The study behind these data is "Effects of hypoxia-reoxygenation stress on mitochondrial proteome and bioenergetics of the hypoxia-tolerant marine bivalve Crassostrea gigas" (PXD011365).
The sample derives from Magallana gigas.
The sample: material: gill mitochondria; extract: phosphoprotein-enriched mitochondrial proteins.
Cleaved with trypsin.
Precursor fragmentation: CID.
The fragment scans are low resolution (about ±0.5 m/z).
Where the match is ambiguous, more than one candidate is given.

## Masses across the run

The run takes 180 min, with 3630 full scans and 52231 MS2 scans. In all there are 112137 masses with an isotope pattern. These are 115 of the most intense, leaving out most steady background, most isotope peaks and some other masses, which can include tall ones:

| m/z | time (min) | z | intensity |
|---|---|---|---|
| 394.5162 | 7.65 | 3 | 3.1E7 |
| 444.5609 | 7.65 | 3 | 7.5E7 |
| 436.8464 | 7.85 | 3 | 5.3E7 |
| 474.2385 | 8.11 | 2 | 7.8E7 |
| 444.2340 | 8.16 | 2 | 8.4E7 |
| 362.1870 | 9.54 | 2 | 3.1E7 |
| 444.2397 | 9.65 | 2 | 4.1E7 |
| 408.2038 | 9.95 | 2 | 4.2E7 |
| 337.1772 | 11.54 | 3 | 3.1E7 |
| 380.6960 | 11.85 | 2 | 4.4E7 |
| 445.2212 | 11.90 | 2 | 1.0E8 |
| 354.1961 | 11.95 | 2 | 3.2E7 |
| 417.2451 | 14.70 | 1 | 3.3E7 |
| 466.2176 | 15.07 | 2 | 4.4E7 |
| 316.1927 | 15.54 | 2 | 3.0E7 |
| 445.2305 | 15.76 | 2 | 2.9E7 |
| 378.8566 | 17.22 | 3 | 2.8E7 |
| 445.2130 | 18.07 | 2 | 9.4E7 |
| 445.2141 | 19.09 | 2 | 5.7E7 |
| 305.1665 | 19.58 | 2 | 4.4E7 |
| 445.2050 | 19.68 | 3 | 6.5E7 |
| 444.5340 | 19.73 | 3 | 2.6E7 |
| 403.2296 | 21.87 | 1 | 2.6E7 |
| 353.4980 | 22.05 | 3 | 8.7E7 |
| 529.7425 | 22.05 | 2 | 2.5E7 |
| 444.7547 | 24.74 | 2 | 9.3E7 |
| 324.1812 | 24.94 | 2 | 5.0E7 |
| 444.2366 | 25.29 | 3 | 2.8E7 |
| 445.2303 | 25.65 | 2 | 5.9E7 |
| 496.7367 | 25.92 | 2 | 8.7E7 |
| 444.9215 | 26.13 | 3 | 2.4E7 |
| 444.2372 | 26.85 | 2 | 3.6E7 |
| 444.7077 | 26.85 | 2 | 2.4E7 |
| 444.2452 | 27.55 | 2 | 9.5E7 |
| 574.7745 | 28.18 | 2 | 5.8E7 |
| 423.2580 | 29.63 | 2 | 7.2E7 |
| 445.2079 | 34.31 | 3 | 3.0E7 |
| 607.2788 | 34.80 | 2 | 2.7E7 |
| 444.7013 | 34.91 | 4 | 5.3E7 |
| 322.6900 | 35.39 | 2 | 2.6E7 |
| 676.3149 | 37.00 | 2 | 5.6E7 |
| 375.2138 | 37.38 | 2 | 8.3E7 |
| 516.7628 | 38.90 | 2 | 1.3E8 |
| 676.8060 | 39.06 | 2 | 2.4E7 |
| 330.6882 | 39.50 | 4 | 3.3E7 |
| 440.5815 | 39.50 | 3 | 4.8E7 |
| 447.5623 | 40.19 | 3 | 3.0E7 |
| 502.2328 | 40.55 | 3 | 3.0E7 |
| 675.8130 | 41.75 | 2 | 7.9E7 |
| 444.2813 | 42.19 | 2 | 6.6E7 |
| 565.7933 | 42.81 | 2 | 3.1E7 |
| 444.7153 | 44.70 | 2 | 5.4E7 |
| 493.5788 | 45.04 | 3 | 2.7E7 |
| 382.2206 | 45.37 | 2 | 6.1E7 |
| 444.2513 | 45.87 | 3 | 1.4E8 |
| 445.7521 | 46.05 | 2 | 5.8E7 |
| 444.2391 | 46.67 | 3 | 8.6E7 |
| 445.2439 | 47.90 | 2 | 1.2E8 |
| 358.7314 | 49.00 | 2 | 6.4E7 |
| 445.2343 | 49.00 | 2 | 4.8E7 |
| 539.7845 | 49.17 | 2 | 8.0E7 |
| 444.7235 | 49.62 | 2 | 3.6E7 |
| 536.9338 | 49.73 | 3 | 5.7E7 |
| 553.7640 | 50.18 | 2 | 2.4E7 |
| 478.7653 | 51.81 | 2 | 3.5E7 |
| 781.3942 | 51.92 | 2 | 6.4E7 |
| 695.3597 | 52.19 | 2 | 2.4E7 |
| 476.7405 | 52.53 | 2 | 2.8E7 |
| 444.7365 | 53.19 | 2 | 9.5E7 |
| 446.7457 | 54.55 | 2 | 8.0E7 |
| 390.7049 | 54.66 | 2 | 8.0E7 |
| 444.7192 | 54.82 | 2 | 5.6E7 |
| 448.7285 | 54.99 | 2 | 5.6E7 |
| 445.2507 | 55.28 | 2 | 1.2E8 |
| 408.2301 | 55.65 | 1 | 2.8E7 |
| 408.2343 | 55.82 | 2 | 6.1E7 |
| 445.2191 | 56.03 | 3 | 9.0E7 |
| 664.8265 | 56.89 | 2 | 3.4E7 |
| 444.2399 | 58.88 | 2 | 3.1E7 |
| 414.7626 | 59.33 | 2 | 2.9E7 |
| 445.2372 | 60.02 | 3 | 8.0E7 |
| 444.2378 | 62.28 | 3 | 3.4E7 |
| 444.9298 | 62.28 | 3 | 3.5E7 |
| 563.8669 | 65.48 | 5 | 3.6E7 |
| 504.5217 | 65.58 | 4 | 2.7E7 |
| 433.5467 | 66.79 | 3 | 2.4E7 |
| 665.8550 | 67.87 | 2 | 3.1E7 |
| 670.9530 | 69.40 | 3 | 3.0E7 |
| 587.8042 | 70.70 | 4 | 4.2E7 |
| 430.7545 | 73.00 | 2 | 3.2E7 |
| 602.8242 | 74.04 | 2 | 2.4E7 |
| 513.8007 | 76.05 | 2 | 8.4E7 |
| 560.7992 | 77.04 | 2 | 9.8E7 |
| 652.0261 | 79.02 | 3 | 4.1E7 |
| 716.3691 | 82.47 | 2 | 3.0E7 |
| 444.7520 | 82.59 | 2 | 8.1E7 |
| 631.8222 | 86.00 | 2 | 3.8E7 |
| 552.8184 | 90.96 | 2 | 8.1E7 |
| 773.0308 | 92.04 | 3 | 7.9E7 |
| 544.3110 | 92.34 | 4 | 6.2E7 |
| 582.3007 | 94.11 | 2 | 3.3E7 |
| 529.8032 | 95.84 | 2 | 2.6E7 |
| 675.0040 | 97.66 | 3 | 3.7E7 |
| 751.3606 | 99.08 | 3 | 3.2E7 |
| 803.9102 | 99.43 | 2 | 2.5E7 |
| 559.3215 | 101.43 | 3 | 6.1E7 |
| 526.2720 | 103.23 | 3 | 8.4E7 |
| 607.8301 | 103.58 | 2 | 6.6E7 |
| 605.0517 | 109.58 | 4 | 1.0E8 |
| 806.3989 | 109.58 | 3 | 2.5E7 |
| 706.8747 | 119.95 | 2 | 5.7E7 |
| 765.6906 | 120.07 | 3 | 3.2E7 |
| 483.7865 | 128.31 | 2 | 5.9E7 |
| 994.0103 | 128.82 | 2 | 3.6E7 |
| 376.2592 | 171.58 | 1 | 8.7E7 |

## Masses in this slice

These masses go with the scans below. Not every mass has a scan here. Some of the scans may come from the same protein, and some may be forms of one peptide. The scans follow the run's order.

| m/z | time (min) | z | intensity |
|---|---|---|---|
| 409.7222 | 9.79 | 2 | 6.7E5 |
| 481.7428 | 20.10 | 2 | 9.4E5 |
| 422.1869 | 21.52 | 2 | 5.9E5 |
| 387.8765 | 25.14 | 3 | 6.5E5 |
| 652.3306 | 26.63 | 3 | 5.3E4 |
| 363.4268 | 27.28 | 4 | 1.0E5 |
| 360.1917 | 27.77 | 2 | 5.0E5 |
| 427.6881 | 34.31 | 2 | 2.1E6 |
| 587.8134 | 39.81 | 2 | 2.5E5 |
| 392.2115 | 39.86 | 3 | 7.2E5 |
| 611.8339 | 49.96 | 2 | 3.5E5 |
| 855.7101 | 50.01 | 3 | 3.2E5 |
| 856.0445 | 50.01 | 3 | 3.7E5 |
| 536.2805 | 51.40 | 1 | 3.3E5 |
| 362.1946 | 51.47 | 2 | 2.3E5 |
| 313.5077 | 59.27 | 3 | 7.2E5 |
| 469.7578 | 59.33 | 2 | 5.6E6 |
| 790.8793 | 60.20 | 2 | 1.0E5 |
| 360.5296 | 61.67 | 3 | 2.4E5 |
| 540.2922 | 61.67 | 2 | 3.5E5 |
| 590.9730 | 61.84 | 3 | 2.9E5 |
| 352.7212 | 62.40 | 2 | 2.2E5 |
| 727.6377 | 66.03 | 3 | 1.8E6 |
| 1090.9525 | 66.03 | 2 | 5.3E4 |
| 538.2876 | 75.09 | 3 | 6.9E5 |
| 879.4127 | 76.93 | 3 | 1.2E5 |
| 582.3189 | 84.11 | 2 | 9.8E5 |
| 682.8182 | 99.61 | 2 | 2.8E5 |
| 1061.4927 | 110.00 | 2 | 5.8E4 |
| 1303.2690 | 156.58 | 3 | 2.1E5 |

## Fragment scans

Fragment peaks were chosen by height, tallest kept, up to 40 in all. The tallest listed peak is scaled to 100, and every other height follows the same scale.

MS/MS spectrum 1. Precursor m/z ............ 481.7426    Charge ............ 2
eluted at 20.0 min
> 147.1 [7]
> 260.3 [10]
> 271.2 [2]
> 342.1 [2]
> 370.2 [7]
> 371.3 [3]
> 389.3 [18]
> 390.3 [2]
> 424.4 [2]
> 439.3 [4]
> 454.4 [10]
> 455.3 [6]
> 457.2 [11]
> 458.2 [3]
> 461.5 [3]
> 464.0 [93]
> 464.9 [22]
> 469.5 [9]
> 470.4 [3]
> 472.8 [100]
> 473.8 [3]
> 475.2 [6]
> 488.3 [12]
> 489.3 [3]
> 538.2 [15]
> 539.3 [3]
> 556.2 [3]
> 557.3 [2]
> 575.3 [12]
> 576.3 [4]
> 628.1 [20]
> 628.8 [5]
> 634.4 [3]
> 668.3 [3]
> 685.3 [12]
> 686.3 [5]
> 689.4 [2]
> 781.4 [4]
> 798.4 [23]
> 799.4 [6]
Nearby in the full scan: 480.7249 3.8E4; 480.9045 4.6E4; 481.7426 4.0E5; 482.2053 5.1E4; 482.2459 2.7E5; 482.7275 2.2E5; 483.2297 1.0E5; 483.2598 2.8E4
Ranking:
1. EGSNSVEIK (0.99)
Source protein: Sema domain-containing protein (A0A8W8LTF4, Magallana gigas)
What each peak is:
- y1, 147.1
- y2, 260.3
- y3, 389.3
- y4, 488.3
- y5, 575.3
- y6, 689.4
- b5, 475.2
- b4-H2O, 370.2
- b5-H2O, 457.2
- b6-H2O, 556.2
- b7-H2O, 685.3
- b8-H2O, 798.4
- precursor-H2O^2, 472.8
- y3 M+1, 390.3
- y4 M+1, 489.3
- y5 M+1, 576.3

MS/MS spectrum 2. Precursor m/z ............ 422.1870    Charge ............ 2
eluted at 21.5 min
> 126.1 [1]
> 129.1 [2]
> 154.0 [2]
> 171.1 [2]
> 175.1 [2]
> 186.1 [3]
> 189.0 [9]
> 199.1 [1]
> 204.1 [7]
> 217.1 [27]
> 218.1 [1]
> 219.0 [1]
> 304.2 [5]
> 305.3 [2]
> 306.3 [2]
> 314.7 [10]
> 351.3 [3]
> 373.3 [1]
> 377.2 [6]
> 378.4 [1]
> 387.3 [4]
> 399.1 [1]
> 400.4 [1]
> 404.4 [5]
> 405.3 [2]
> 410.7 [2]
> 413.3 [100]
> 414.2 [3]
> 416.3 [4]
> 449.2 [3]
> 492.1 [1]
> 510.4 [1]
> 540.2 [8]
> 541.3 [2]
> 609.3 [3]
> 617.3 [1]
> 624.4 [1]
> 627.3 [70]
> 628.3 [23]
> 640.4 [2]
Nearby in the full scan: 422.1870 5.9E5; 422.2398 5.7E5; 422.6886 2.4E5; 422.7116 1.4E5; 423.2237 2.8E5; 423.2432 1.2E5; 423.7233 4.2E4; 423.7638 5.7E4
Ranking:
1. SESYAMR (0.99)
Source protein: Sema domain-containing protein (A0A8W8LTF4, Magallana gigas)
What each peak is:
- y3, 377.2
- y4, 540.2
- y5, 627.3
- b2, 217.1
- b3, 304.2
- y5-H2O, 609.3
- b4-H2O, 449.2
- a2, 189.0
- precursor-H2O^2, 413.3
- y3 M+1, 378.4
- y4 M+1, 541.3
- y5 M+1, 628.3

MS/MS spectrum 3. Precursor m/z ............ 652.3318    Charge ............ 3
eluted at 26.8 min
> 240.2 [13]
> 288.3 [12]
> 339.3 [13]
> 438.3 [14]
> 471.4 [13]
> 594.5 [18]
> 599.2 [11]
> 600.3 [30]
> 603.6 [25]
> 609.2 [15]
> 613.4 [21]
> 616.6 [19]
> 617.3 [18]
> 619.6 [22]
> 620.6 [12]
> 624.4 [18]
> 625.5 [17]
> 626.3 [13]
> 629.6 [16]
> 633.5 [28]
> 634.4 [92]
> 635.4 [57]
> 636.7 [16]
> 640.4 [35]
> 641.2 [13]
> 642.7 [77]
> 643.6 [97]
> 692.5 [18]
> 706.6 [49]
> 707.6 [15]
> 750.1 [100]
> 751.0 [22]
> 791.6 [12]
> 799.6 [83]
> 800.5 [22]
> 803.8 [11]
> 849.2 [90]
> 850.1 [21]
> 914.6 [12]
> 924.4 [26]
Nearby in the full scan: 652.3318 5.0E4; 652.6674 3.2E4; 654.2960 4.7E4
Ranking:
1. EKVVSPDEAEKEPPSGQK at M+1 (0.90)
Source protein: Protein lap4 (CGI_10025025, K1QIL3, Magallana gigas)
What each peak is:
- y6, 613.4
- y11^2, 600.3
- y13^2, 706.6
- y13^3, 471.4
- y14^2, 750.1
- y15^2, 799.6
- y16^2, 849.2
- y17^3, 609.2
- b6, 640.4
- b2-H2O, 240.2
- b3-H2O, 339.3
- b4-H2O, 438.3

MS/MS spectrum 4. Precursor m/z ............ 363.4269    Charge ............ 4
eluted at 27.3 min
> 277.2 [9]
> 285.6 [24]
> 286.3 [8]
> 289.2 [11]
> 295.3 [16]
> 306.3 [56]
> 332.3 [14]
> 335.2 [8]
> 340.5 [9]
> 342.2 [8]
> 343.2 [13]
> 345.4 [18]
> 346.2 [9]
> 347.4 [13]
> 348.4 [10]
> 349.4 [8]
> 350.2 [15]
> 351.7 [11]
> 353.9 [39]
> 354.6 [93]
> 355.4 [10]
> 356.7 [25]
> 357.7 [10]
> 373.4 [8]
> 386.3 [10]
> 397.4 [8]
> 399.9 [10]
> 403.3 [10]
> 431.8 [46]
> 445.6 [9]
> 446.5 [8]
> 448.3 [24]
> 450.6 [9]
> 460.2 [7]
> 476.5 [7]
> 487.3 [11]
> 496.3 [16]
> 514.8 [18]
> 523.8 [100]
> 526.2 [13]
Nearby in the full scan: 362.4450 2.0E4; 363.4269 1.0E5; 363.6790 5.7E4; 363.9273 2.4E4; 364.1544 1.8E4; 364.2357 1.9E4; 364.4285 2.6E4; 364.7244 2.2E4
Ranking:
1. DKSEEAKEEVMR (0.98)
Source protein: Protein lap4 (CGI_10025025, K1QIL3, Magallana gigas)
What each peak is:
- y2, 306.3
- y7^2, 431.8
- y8^2, 496.3
- b4, 460.2
- b9^2, 523.8

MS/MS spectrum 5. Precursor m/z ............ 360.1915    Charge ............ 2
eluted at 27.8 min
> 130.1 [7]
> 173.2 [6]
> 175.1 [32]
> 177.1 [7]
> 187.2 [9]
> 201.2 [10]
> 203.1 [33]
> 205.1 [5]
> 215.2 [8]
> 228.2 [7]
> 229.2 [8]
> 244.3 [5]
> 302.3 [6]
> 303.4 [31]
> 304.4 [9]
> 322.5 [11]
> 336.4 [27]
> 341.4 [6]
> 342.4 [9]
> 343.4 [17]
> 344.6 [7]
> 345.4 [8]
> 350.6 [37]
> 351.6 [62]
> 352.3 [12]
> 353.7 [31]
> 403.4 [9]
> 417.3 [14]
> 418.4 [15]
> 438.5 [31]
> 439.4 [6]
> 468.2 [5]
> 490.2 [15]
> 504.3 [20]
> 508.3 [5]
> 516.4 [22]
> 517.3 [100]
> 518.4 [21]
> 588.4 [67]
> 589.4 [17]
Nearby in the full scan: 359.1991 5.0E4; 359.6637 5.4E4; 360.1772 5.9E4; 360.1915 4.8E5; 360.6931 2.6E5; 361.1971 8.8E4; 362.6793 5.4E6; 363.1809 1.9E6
Ranking:
1. MAVDVGK (0.99)
Source protein: Sema domain-containing protein (A0A8W8LTF4, Magallana gigas)
What each peak is:
- y3, 303.4
- y4, 418.4
- y5, 517.3
- y6, 588.4
- b2, 203.1
- b3, 302.3
- b4, 417.3
- b5, 516.4
- y1-NH3, 130.1
- y2-NH3, 187.2
- a2, 175.1
- precursor-H2O^2, 351.6
- y5 M+1, 518.4
- y6 M+1, 589.4

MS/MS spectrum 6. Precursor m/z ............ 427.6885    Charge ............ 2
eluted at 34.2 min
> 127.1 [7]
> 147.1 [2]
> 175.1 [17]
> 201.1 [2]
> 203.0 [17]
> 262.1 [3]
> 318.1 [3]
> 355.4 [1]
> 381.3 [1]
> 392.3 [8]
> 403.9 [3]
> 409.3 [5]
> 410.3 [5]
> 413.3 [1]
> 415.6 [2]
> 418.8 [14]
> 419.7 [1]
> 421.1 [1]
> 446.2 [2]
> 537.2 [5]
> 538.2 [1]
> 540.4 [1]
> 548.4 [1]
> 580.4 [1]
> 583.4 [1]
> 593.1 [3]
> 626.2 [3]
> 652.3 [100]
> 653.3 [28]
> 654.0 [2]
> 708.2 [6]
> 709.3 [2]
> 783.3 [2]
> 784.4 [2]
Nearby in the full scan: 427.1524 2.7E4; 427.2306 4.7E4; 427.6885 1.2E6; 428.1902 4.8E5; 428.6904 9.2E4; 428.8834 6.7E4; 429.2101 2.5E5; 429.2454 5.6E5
Ranking:
1. AMDQFDK (0.99)
Source protein: Sema domain-containing protein (A0A8W8LTF4, Magallana gigas)
What each peak is:
- y1, 147.1
- y2, 262.1
- y3, 409.3
- y4, 537.2
- y5, 652.3
- y6, 783.3
- b2, 203.0
- b3, 318.1
- b4, 446.2
- b5, 593.1
- b6, 708.2
- a2, 175.1
- precursor-H2O^2, 418.8
- y4 M+1, 538.2
- y5 M+1, 653.3
- b6 M+1, 709.3

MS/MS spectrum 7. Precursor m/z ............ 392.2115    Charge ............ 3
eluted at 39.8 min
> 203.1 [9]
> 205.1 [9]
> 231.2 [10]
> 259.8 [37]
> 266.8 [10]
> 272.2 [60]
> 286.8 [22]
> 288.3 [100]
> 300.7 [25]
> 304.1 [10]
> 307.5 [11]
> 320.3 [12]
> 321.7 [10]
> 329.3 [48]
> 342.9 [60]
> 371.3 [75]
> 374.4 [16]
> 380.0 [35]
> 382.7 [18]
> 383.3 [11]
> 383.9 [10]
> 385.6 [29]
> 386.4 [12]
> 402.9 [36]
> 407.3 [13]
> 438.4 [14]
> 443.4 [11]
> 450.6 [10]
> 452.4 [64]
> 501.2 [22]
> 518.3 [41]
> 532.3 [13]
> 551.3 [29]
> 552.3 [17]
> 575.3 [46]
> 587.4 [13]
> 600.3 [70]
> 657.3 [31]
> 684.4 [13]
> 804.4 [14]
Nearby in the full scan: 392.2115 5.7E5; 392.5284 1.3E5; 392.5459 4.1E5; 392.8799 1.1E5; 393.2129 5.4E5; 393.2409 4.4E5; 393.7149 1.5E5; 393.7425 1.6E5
Ranking:
1. KQEDVGFVPR (0.99)
Source protein: Protein lap4 (CGI_10025025, K1QIL3, Magallana gigas)
What each peak is:
- y2, 272.2
- y3, 371.3
- y4, 518.3
- y4^2, 259.8
- y5, 575.3
- y5^2, 288.3
- b5, 600.3
- b5^2, 300.7
- b6, 657.3
- b6^2, 329.3
- b7, 804.4
- b7^2, 402.9
- b8^2, 452.4
- b6-H2O^2, 320.3
- b8-H2O^2, 443.4

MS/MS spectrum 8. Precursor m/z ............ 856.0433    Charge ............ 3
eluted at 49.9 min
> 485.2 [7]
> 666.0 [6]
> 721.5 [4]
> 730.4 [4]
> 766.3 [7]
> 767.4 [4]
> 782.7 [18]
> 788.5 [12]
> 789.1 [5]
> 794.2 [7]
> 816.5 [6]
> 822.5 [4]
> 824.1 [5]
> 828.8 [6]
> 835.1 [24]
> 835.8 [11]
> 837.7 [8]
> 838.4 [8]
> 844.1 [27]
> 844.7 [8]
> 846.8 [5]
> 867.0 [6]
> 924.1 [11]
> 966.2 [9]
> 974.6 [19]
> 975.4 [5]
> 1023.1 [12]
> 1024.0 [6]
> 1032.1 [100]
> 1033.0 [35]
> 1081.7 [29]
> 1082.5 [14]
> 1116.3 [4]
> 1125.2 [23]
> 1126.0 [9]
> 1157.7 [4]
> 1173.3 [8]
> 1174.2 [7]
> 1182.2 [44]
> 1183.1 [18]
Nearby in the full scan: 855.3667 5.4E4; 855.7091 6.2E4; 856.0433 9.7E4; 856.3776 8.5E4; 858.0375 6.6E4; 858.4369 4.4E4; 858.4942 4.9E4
Ranking:
1. TTNSVDTNSSVENHIGDGDSSVDSK at M+1 (0.90)
Source protein: Protein lap4 (CGI_10025025, K1QIL3, Magallana gigas)
What each peak is:
- y8, 794.2
- y10, 966.2
- y13^2, 666.0
- y14^2, 730.4
- y17^2, 867.0
- y18^2, 924.1
- y19^2, 974.6
- y20^2, 1032.1
- y21^2, 1081.7
- y22^2, 1125.2
- y23^2, 1182.2
- y23^3, 788.5
- b16^2, 828.8
- y20-H2O^2, 1023.1
- b5-H2O, 485.2

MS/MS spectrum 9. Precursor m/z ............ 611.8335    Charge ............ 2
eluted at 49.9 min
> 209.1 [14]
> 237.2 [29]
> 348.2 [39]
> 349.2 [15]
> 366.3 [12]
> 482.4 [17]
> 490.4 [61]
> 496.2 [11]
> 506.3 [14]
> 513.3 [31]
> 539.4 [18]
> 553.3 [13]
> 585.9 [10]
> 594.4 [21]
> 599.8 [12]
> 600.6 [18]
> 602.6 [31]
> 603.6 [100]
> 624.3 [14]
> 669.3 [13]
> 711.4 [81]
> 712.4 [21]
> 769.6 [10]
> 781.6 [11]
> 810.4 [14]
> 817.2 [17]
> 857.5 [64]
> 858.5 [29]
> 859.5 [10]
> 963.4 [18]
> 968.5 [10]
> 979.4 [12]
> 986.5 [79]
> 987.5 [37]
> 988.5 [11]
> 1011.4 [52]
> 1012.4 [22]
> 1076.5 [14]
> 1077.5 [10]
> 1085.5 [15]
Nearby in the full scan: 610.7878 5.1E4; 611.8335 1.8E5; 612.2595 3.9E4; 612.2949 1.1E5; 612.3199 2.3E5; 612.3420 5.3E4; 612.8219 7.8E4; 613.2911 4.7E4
Ranking:
1. HVEPC[+71.0371]LNVIK (0.70)
Source protein: Sema domain-containing protein (A0A8W8LTF4, Magallana gigas), if the peptide is right
What each peak is:
- y7, 857.5
- y8, 986.5
- y9, 1085.5
- b2, 237.2
- b3, 366.3
- b8, 963.4
- b8^2, 482.4
- b9, 1076.5
- y8-H2O, 968.5
- b3-H2O, 348.2
- a2, 209.1
- precursor-H2O^2, 602.6
- precursor-NH3^2, 603.6
- y7 M+1, 858.5
- y8 M+1, 987.5
- b9 M+1, 1077.5

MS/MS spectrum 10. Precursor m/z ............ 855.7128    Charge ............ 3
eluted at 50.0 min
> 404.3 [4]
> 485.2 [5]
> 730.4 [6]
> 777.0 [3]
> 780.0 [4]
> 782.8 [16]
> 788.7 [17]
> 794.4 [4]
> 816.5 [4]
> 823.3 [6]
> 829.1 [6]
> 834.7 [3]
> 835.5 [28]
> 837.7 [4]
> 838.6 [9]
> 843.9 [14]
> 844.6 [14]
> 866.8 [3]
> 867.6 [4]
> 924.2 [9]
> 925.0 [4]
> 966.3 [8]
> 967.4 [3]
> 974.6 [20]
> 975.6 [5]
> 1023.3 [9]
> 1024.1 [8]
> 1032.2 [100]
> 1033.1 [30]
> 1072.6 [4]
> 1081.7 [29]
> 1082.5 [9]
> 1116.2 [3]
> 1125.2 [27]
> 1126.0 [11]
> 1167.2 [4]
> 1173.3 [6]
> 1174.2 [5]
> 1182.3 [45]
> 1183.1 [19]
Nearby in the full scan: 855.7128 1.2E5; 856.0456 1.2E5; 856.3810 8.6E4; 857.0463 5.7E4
Ranking:
1. TTNSVDTNSSVENHIGDGDSSVDSK (0.99)
Source protein: Protein lap4 (CGI_10025025, K1QIL3, Magallana gigas)
What each peak is:
- y8, 794.4
- y10, 966.3
- y14^2, 730.4
- y15^2, 780.0
- y16^2, 823.3
- y17^2, 866.8
- y18^2, 924.2
- y19^2, 974.6
- y20^2, 1032.2
- y21^2, 1081.7
- y22^2, 1125.2
- y23^2, 1182.3
- y23^3, 788.7
- b4, 404.3
- b16^2, 829.1
- y21-H2O^2, 1072.6
- b5-H2O, 485.2
- y20-H2O^2 or y20-NH3^2, 1023.3
- y10 M+1, 967.4

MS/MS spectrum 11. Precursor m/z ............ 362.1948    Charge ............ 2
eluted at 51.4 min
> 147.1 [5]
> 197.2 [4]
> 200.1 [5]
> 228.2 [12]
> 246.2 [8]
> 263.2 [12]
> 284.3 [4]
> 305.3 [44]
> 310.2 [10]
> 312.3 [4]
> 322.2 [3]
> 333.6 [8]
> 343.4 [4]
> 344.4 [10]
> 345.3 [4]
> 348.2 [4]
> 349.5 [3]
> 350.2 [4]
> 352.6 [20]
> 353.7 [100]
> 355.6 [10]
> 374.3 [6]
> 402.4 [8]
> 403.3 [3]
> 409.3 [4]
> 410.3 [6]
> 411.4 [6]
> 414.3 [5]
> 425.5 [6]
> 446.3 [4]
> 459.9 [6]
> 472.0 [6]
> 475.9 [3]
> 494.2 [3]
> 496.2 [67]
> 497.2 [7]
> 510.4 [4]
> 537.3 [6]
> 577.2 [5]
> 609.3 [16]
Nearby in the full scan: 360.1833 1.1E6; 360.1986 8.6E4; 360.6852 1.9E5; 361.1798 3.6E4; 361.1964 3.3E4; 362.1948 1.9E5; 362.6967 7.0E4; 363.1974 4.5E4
Ranking: not identified

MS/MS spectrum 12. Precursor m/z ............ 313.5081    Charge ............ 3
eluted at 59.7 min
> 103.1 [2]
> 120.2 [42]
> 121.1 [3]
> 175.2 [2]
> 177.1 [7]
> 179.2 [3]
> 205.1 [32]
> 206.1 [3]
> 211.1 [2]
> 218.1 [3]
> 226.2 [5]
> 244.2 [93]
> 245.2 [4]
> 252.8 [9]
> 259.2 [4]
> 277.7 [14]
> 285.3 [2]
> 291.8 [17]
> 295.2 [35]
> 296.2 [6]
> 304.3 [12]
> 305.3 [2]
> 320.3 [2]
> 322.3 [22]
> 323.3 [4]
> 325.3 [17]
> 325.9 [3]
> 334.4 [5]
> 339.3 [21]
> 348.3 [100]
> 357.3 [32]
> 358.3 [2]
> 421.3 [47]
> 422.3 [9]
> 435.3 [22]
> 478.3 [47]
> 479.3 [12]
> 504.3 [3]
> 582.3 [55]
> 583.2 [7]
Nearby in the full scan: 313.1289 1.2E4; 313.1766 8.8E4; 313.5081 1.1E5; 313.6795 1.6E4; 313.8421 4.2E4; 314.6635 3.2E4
Ranking:
1. DQIFIFR (0.95)
Source protein: Metalloendopeptidase (A0A8W8NJH2, Magallana gigas)
What each peak is:
- y1, 175.2
- y2, 322.3
- y3, 435.3
- y4, 582.3
- y4^2, 291.8
- y5^2, 348.3
- b2, 244.2
- b3, 357.3
- b4, 504.3
- b4^2, 252.8
- y2-H2O, 304.3
- b2-H2O, 226.2
- b3-H2O or y5-H2O^2, 339.3
- F immonium, 120.2
- b3 M+1, 358.3
- y4 M+1, 583.2

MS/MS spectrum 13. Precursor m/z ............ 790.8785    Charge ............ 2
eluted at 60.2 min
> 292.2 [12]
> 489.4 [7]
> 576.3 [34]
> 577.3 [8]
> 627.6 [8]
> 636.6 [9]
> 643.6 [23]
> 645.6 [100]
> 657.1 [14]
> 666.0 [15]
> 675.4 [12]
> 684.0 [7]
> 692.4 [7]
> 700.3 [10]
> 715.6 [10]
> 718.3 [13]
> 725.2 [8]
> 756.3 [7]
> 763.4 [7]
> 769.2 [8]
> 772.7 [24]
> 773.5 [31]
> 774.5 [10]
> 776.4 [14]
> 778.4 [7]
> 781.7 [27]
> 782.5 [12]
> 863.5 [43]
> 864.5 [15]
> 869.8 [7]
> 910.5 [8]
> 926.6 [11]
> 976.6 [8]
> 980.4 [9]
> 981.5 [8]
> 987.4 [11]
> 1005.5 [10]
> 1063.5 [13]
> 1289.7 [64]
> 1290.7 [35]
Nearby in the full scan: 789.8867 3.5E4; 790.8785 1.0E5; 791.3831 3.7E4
Ranking:
1. MC[+57.0215]PESISTVSTVNR (0.90)
Source protein: Uncharacterized protein (A0A8W8JEL4, Magallana gigas)
What each peak is:
- y4, 489.4
- y5, 576.3
- y6, 675.4
- y7, 776.4
- y8, 863.5
- y9, 976.6
- y10, 1063.5
- y12, 1289.7
- y12^2, 645.6
- b2, 292.2
- b6, 718.3
- b9, 1005.5
- y12-H2O^2, 636.6
- b6-H2O, 700.3
- b9-H2O, 987.4
- precursor-H2O^2, 781.7
- y5 M+1, 577.3
- y8 M+1, 864.5
- y12 M+1, 1290.7

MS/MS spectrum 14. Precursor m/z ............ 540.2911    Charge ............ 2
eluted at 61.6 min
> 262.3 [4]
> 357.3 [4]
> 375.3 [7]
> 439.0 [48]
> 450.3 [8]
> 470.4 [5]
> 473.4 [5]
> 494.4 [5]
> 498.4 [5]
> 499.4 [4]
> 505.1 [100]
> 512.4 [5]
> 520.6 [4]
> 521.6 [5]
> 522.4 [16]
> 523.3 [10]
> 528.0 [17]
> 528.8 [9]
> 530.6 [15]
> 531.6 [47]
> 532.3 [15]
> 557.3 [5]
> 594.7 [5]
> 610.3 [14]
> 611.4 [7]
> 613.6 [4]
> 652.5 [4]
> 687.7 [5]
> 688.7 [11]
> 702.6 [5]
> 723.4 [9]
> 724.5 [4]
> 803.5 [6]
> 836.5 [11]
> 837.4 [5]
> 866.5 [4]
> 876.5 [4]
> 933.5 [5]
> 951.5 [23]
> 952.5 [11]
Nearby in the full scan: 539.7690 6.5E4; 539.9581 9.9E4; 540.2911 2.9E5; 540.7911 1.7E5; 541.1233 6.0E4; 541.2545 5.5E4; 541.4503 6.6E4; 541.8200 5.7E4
Ranking:
1. KDILSFNDK (0.99)
Source protein: Protein lap4 (CGI_10025025, K1QIL3, Magallana gigas)
What each peak is:
- y4, 523.3
- y5, 610.3
- y6, 723.4
- y7, 836.5
- y8, 951.5
- b3, 357.3
- b4, 470.4
- b5, 557.3
- precursor-H2O^2, 531.6
- y5 M+1, 611.4
- y6 M+1, 724.5
- y7 M+1, 837.4
- y8 M+1, 952.5

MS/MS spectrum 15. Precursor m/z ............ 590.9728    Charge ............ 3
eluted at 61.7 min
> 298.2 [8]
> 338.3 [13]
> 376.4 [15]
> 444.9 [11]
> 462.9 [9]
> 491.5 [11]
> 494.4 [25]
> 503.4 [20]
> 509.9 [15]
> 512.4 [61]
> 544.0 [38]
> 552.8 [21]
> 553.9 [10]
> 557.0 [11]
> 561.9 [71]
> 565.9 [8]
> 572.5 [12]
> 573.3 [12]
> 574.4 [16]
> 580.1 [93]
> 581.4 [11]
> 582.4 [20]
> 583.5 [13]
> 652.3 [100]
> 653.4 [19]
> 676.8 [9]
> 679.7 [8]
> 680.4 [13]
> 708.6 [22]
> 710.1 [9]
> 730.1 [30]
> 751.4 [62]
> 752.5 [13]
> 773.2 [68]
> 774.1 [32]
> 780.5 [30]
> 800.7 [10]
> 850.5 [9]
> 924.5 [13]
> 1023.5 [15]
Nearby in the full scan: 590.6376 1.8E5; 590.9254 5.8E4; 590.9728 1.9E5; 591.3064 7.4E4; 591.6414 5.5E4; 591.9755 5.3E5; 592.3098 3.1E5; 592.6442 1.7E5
Ranking: none found

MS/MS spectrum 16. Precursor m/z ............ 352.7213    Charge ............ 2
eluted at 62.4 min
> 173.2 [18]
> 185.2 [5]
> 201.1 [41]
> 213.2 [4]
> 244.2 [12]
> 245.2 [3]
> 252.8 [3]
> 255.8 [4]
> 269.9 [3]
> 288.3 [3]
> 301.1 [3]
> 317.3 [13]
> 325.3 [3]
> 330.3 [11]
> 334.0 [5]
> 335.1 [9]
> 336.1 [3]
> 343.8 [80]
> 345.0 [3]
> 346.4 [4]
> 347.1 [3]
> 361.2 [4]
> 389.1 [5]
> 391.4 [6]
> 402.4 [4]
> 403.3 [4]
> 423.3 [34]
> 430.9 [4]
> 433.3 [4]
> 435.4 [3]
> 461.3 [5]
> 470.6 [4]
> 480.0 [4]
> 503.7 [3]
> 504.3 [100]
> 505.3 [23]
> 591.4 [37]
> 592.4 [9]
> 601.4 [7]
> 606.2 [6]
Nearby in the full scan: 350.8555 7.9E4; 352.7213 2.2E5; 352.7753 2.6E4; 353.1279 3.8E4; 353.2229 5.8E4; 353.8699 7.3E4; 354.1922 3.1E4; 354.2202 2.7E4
Ranking: no reliable match

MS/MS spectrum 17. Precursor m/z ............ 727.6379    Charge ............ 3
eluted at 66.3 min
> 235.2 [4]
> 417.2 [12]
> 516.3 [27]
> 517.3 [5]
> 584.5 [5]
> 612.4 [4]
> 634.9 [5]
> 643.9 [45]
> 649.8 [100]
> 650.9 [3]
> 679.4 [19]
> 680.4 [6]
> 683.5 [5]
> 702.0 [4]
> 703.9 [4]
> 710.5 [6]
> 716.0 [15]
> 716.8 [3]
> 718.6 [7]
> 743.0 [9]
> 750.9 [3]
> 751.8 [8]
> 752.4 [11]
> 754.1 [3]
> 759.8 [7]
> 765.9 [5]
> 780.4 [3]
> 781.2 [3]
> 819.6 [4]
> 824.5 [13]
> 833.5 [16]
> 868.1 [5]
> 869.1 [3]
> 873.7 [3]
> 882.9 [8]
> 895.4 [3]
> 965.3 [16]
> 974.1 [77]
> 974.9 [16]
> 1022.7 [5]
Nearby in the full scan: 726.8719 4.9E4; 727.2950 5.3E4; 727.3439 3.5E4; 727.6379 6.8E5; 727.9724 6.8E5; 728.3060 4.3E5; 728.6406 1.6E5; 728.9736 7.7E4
Ranking:
1. FSPDVEHDDEDDTYVNQR (0.90)
Source protein: Sema domain-containing protein (A0A8W8LTF4, Magallana gigas)
What each peak is:
- y3, 417.2
- y4, 516.3
- y5, 679.4
- y6, 780.4
- y7, 895.4
- y12^2, 754.1
- y14^2, 868.1
- y16^2, 974.1
- y16^3, 649.8
- b2, 235.2
- b11^2, 643.9
- b13^2, 751.8
- b14^2, 833.5
- b15^2, 882.9
- b13-H2O^2, 743.0
- b14-H2O^2, 824.5
- y16-H2O^2 or y16-NH3^2, 965.3
- y4 M+1, 517.3
- y5 M+1, 680.4

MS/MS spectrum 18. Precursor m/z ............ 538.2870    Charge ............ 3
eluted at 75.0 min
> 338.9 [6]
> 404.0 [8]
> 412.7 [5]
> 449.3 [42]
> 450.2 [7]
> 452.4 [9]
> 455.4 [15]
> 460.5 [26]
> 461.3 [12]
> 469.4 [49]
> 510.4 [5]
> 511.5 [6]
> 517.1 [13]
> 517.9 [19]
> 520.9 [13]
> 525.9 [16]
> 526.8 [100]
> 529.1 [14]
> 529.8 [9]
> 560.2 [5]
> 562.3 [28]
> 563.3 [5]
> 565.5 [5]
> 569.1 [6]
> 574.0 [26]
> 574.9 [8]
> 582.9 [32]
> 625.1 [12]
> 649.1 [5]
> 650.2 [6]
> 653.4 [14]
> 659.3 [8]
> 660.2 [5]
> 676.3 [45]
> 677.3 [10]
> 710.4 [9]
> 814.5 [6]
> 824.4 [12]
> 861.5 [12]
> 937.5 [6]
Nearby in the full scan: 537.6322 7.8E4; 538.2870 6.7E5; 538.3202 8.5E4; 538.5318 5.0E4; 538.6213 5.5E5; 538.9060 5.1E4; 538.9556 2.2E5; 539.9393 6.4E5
Ranking:
1. TIHLSGTNLNIGNMK (0.90)
Source protein: Sema domain-containing protein (A0A8W8LTF4, Magallana gigas)
What each peak is:
- y4, 449.3
- y5, 562.3
- y6, 676.3
- y6^2, 338.9
- y8^2, 452.4
- b7, 710.4
- b8, 824.4
- b8^2, 412.7
- b9, 937.5
- b9^2, 469.4
- b10^2, 526.8
- b11^2, 582.9
- b9-H2O^2, 460.5
- b11-H2O^2, 574.0
- y4 M+1, 450.2
- y5 M+1, 563.3
- y6 M+1, 677.3

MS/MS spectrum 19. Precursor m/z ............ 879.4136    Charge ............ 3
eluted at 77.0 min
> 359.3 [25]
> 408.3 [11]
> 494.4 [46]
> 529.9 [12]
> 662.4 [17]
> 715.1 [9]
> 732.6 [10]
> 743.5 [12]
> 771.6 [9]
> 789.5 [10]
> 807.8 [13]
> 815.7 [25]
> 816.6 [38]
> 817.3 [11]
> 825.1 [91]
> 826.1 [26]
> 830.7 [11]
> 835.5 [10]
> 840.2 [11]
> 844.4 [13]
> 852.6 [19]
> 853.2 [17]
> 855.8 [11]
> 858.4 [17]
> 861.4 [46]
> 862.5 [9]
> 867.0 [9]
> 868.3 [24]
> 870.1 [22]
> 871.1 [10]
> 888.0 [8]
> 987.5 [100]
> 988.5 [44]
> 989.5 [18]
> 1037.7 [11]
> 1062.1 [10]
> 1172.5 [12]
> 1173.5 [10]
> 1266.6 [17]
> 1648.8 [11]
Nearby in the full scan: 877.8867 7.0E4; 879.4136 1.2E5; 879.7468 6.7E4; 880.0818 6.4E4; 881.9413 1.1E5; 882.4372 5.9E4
Ranking:
1. KEEINESSQGTFINAPGGNPVMC[+57.0215]R at M+1 (0.85)
Source protein: PAN2-PAN3 deadenylation complex catalytic subunit PAN2 (PAN2, K1PF10, Magallana gigas)
What each peak is:
- y5, 662.4
- y9, 987.5
- y9^2, 494.4
- y10^2, 529.9
- y11, 1172.5
- b6, 743.5
- b13^2, 732.6
- b14^2, 789.5
- b15, 1648.8
- b15^2, 825.1
- a3, 359.3
- y9 M+1, 988.5
- y11 M+1, 1173.5

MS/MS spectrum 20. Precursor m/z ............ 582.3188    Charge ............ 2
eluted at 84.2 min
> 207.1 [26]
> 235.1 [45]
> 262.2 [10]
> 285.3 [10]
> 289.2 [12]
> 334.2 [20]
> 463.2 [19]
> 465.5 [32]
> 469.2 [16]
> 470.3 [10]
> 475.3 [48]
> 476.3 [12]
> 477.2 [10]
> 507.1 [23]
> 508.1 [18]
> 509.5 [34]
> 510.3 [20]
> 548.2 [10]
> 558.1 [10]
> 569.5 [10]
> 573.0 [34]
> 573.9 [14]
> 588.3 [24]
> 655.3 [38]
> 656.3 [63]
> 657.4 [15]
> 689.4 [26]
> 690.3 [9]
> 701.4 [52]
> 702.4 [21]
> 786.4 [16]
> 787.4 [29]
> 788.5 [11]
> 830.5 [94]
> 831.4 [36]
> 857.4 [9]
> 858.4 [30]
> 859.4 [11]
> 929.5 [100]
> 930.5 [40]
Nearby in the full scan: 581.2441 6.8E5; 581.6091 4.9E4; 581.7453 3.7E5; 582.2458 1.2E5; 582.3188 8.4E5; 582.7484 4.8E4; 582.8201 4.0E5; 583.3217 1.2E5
Ranking:
1. YAVELINVDK (0.99)
Source protein: Sema domain-containing protein (A0A8W8LTF4, Magallana gigas)
What each peak is:
- y2, 262.2
- y4, 475.3
- y5, 588.3
- y6, 701.4
- y7, 830.5
- y8, 929.5
- y8^2, 465.5
- b2, 235.1
- b3, 334.2
- b4, 463.2
- b6, 689.4
- b7-NH3, 786.4
- a2, 207.1
- a5, 548.2
- precursor-H2O^2, 573.0
- y4 M+1, 476.3
- b6 M+1, 690.3
- y6 M+1, 702.4
- y7 M+1, 831.4
- y8 M+1, 930.5

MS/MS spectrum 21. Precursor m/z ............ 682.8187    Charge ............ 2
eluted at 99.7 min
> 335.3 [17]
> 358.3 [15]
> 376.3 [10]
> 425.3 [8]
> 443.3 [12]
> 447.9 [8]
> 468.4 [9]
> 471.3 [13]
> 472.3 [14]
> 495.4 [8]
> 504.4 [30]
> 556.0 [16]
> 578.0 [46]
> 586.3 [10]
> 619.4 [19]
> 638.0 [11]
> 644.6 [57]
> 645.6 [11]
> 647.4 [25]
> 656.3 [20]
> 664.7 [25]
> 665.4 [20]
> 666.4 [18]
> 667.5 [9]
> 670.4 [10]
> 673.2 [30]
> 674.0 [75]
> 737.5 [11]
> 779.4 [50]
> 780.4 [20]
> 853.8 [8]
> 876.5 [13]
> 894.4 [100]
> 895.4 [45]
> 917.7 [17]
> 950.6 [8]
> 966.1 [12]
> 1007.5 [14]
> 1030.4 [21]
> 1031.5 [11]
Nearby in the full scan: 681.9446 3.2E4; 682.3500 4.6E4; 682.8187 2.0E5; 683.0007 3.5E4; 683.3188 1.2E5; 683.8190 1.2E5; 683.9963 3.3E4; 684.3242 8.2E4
Ranking:
1. [-17.0265]-QVFIDC[+57.0215]FHSTK (0.99)
Source protein: Sema domain-containing protein (A0A8W8LTF4, Magallana gigas)
What each peak is:
- y3, 335.3
- y4, 472.3
- y5, 619.4
- y6, 779.4
- y7, 894.4
- y7^2, 447.9
- y8, 1007.5
- y8^2, 504.4
- y9^2, 578.0
- b3, 358.3
- b4, 471.3
- b5, 586.3
- b8, 1030.4
- a4, 443.3
- b7-NH3 or y7-H2O, 876.5
- precursor-H2O^2, 674.0
- y6 M+1, 780.4
- y7 M+1, 895.4
- b8 M+1, 1031.5

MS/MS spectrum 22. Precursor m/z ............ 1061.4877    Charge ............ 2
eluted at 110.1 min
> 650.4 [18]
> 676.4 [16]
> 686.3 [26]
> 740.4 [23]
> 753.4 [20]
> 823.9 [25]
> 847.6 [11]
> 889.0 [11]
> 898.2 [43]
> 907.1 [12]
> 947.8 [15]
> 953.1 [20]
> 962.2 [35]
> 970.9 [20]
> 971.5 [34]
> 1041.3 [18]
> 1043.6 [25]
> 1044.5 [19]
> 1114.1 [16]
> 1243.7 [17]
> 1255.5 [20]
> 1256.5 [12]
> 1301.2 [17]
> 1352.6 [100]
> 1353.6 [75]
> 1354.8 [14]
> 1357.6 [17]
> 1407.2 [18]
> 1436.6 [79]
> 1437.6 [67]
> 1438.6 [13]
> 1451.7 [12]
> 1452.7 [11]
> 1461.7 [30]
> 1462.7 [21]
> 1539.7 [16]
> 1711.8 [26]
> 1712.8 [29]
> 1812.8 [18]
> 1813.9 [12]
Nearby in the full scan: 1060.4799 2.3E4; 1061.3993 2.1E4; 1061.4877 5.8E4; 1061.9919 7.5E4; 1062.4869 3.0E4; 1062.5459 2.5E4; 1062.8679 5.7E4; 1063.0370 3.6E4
Ranking:
1. DLVSTGIPYHSYQSYTQY (0.90)
Source protein: Sema domain-containing protein (A0A8W8LTF4, Magallana gigas)
What each peak is:
- y11, 1436.6
- y15^2, 898.2
- y16^2, 947.8
- b7, 686.3
- b13, 1461.7
- b15, 1711.8
- b16, 1812.8
- b16^2, 907.1
- y15-H2O^2, 889.0
- y11 M+1, 1437.6
- b13 M+1, 1462.7
- b15 M+1, 1712.8
- b16 M+1, 1813.9

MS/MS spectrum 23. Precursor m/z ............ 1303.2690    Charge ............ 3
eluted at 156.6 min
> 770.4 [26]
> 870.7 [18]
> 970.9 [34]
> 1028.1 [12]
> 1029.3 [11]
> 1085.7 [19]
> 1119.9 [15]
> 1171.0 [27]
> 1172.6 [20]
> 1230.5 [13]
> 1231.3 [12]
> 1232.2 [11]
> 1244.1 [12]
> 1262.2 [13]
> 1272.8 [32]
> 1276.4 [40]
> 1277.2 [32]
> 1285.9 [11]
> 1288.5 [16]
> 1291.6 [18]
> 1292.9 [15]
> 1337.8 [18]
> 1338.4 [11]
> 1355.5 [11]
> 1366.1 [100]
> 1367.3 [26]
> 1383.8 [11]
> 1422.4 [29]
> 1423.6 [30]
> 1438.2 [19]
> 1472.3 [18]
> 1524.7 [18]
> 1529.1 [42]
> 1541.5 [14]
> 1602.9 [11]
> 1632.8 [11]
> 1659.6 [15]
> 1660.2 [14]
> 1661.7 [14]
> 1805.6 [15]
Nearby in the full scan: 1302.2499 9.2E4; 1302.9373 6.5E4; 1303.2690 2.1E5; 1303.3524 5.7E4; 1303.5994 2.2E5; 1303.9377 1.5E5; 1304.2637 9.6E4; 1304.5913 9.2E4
Ranking: unassigned

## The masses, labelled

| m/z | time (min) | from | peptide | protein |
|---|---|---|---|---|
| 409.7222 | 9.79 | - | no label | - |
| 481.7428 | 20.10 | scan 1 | EGSNSVEIK | Sema domain-containing protein (A0A8W8LTF4) |
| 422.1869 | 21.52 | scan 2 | SESYAMR | Sema domain-containing protein (A0A8W8LTF4) |
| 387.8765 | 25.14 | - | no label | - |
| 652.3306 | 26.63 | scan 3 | EKVVSPDEAEKEPPSGQK at M+1 | Protein lap4 (K1QIL3) |
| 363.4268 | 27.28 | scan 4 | DKSEEAKEEVMR | Protein lap4 (K1QIL3) |
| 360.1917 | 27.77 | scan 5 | MAVDVGK | Sema domain-containing protein (A0A8W8LTF4) |
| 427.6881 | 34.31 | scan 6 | AMDQFDK | Sema domain-containing protein (A0A8W8LTF4) |
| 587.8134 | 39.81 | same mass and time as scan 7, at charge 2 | KQEDVGFVPR | Protein lap4 (K1QIL3) |
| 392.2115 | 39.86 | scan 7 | KQEDVGFVPR | Protein lap4 (K1QIL3) |
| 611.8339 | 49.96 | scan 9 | HVEPC[+71.0371]LNVIK (uncertain) | Sema domain-containing protein (A0A8W8LTF4), if the peptide is right |
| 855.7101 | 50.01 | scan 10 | TTNSVDTNSSVENHIGDGDSSVDSK | Protein lap4 (K1QIL3) |
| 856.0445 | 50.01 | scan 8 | TTNSVDTNSSVENHIGDGDSSVDSK at M+1 | Protein lap4 (K1QIL3) |
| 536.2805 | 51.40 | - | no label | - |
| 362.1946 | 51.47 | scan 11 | no label | - |
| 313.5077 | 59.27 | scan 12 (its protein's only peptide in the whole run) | DQIFIFR | Metalloendopeptidase (A0A8W8NJH2) (rests on one peptide) |
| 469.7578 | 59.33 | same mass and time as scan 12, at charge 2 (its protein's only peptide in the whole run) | DQIFIFR | Metalloendopeptidase (A0A8W8NJH2) (rests on one peptide) |
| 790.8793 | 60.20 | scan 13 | MC[+57.0215]PESISTVSTVNR | Uncharacterized protein (A0A8W8JEL4) |
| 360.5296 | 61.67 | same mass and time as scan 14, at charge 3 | KDILSFNDK | Protein lap4 (K1QIL3) |
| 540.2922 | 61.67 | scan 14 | KDILSFNDK | Protein lap4 (K1QIL3) |
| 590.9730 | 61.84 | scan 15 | no label | - |
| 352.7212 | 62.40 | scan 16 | no label | - |
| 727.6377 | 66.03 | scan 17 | FSPDVEHDDEDDTYVNQR | Sema domain-containing protein (A0A8W8LTF4) |
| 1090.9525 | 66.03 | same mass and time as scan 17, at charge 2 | FSPDVEHDDEDDTYVNQR | Sema domain-containing protein (A0A8W8LTF4) |
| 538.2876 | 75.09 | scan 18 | TIHLSGTNLNIGNMK | Sema domain-containing protein (A0A8W8LTF4) |
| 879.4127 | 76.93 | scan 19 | KEEINESSQGTFINAPGGNPVMC[+57.0215]R at M+1 | PAN2 |
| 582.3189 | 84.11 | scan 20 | YAVELINVDK | Sema domain-containing protein (A0A8W8LTF4) |
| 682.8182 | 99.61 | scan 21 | [-17.0265]-QVFIDC[+57.0215]FHSTK | Sema domain-containing protein (A0A8W8LTF4) |
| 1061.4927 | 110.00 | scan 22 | DLVSTGIPYHSYQSYTQY | Sema domain-containing protein (A0A8W8LTF4) |
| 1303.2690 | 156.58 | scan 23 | no label | - |

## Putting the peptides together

- Scans 1, 2, 5, 6, 17, 18, 20, 21 and 22: 9 peptides of Sema domain-containing protein (A0A8W8LTF4, Magallana gigas). These scans cover residues 738-746, 926-950, 977-983, 1274-1291, 1320-1326, 1566-1583, 1698-1704 and 1734-1744 of its 1852 residues. Scan 9 may belong here too.
- Scans 3, 4, 7, 8, 10 and 14: 5 peptides of Protein lap4 (CGI_10025025, K1QIL3, Magallana gigas). These scans cover residues 519-528, 689-700, 983-1000, 1172-1196 and 1565-1573 of its 1780 residues.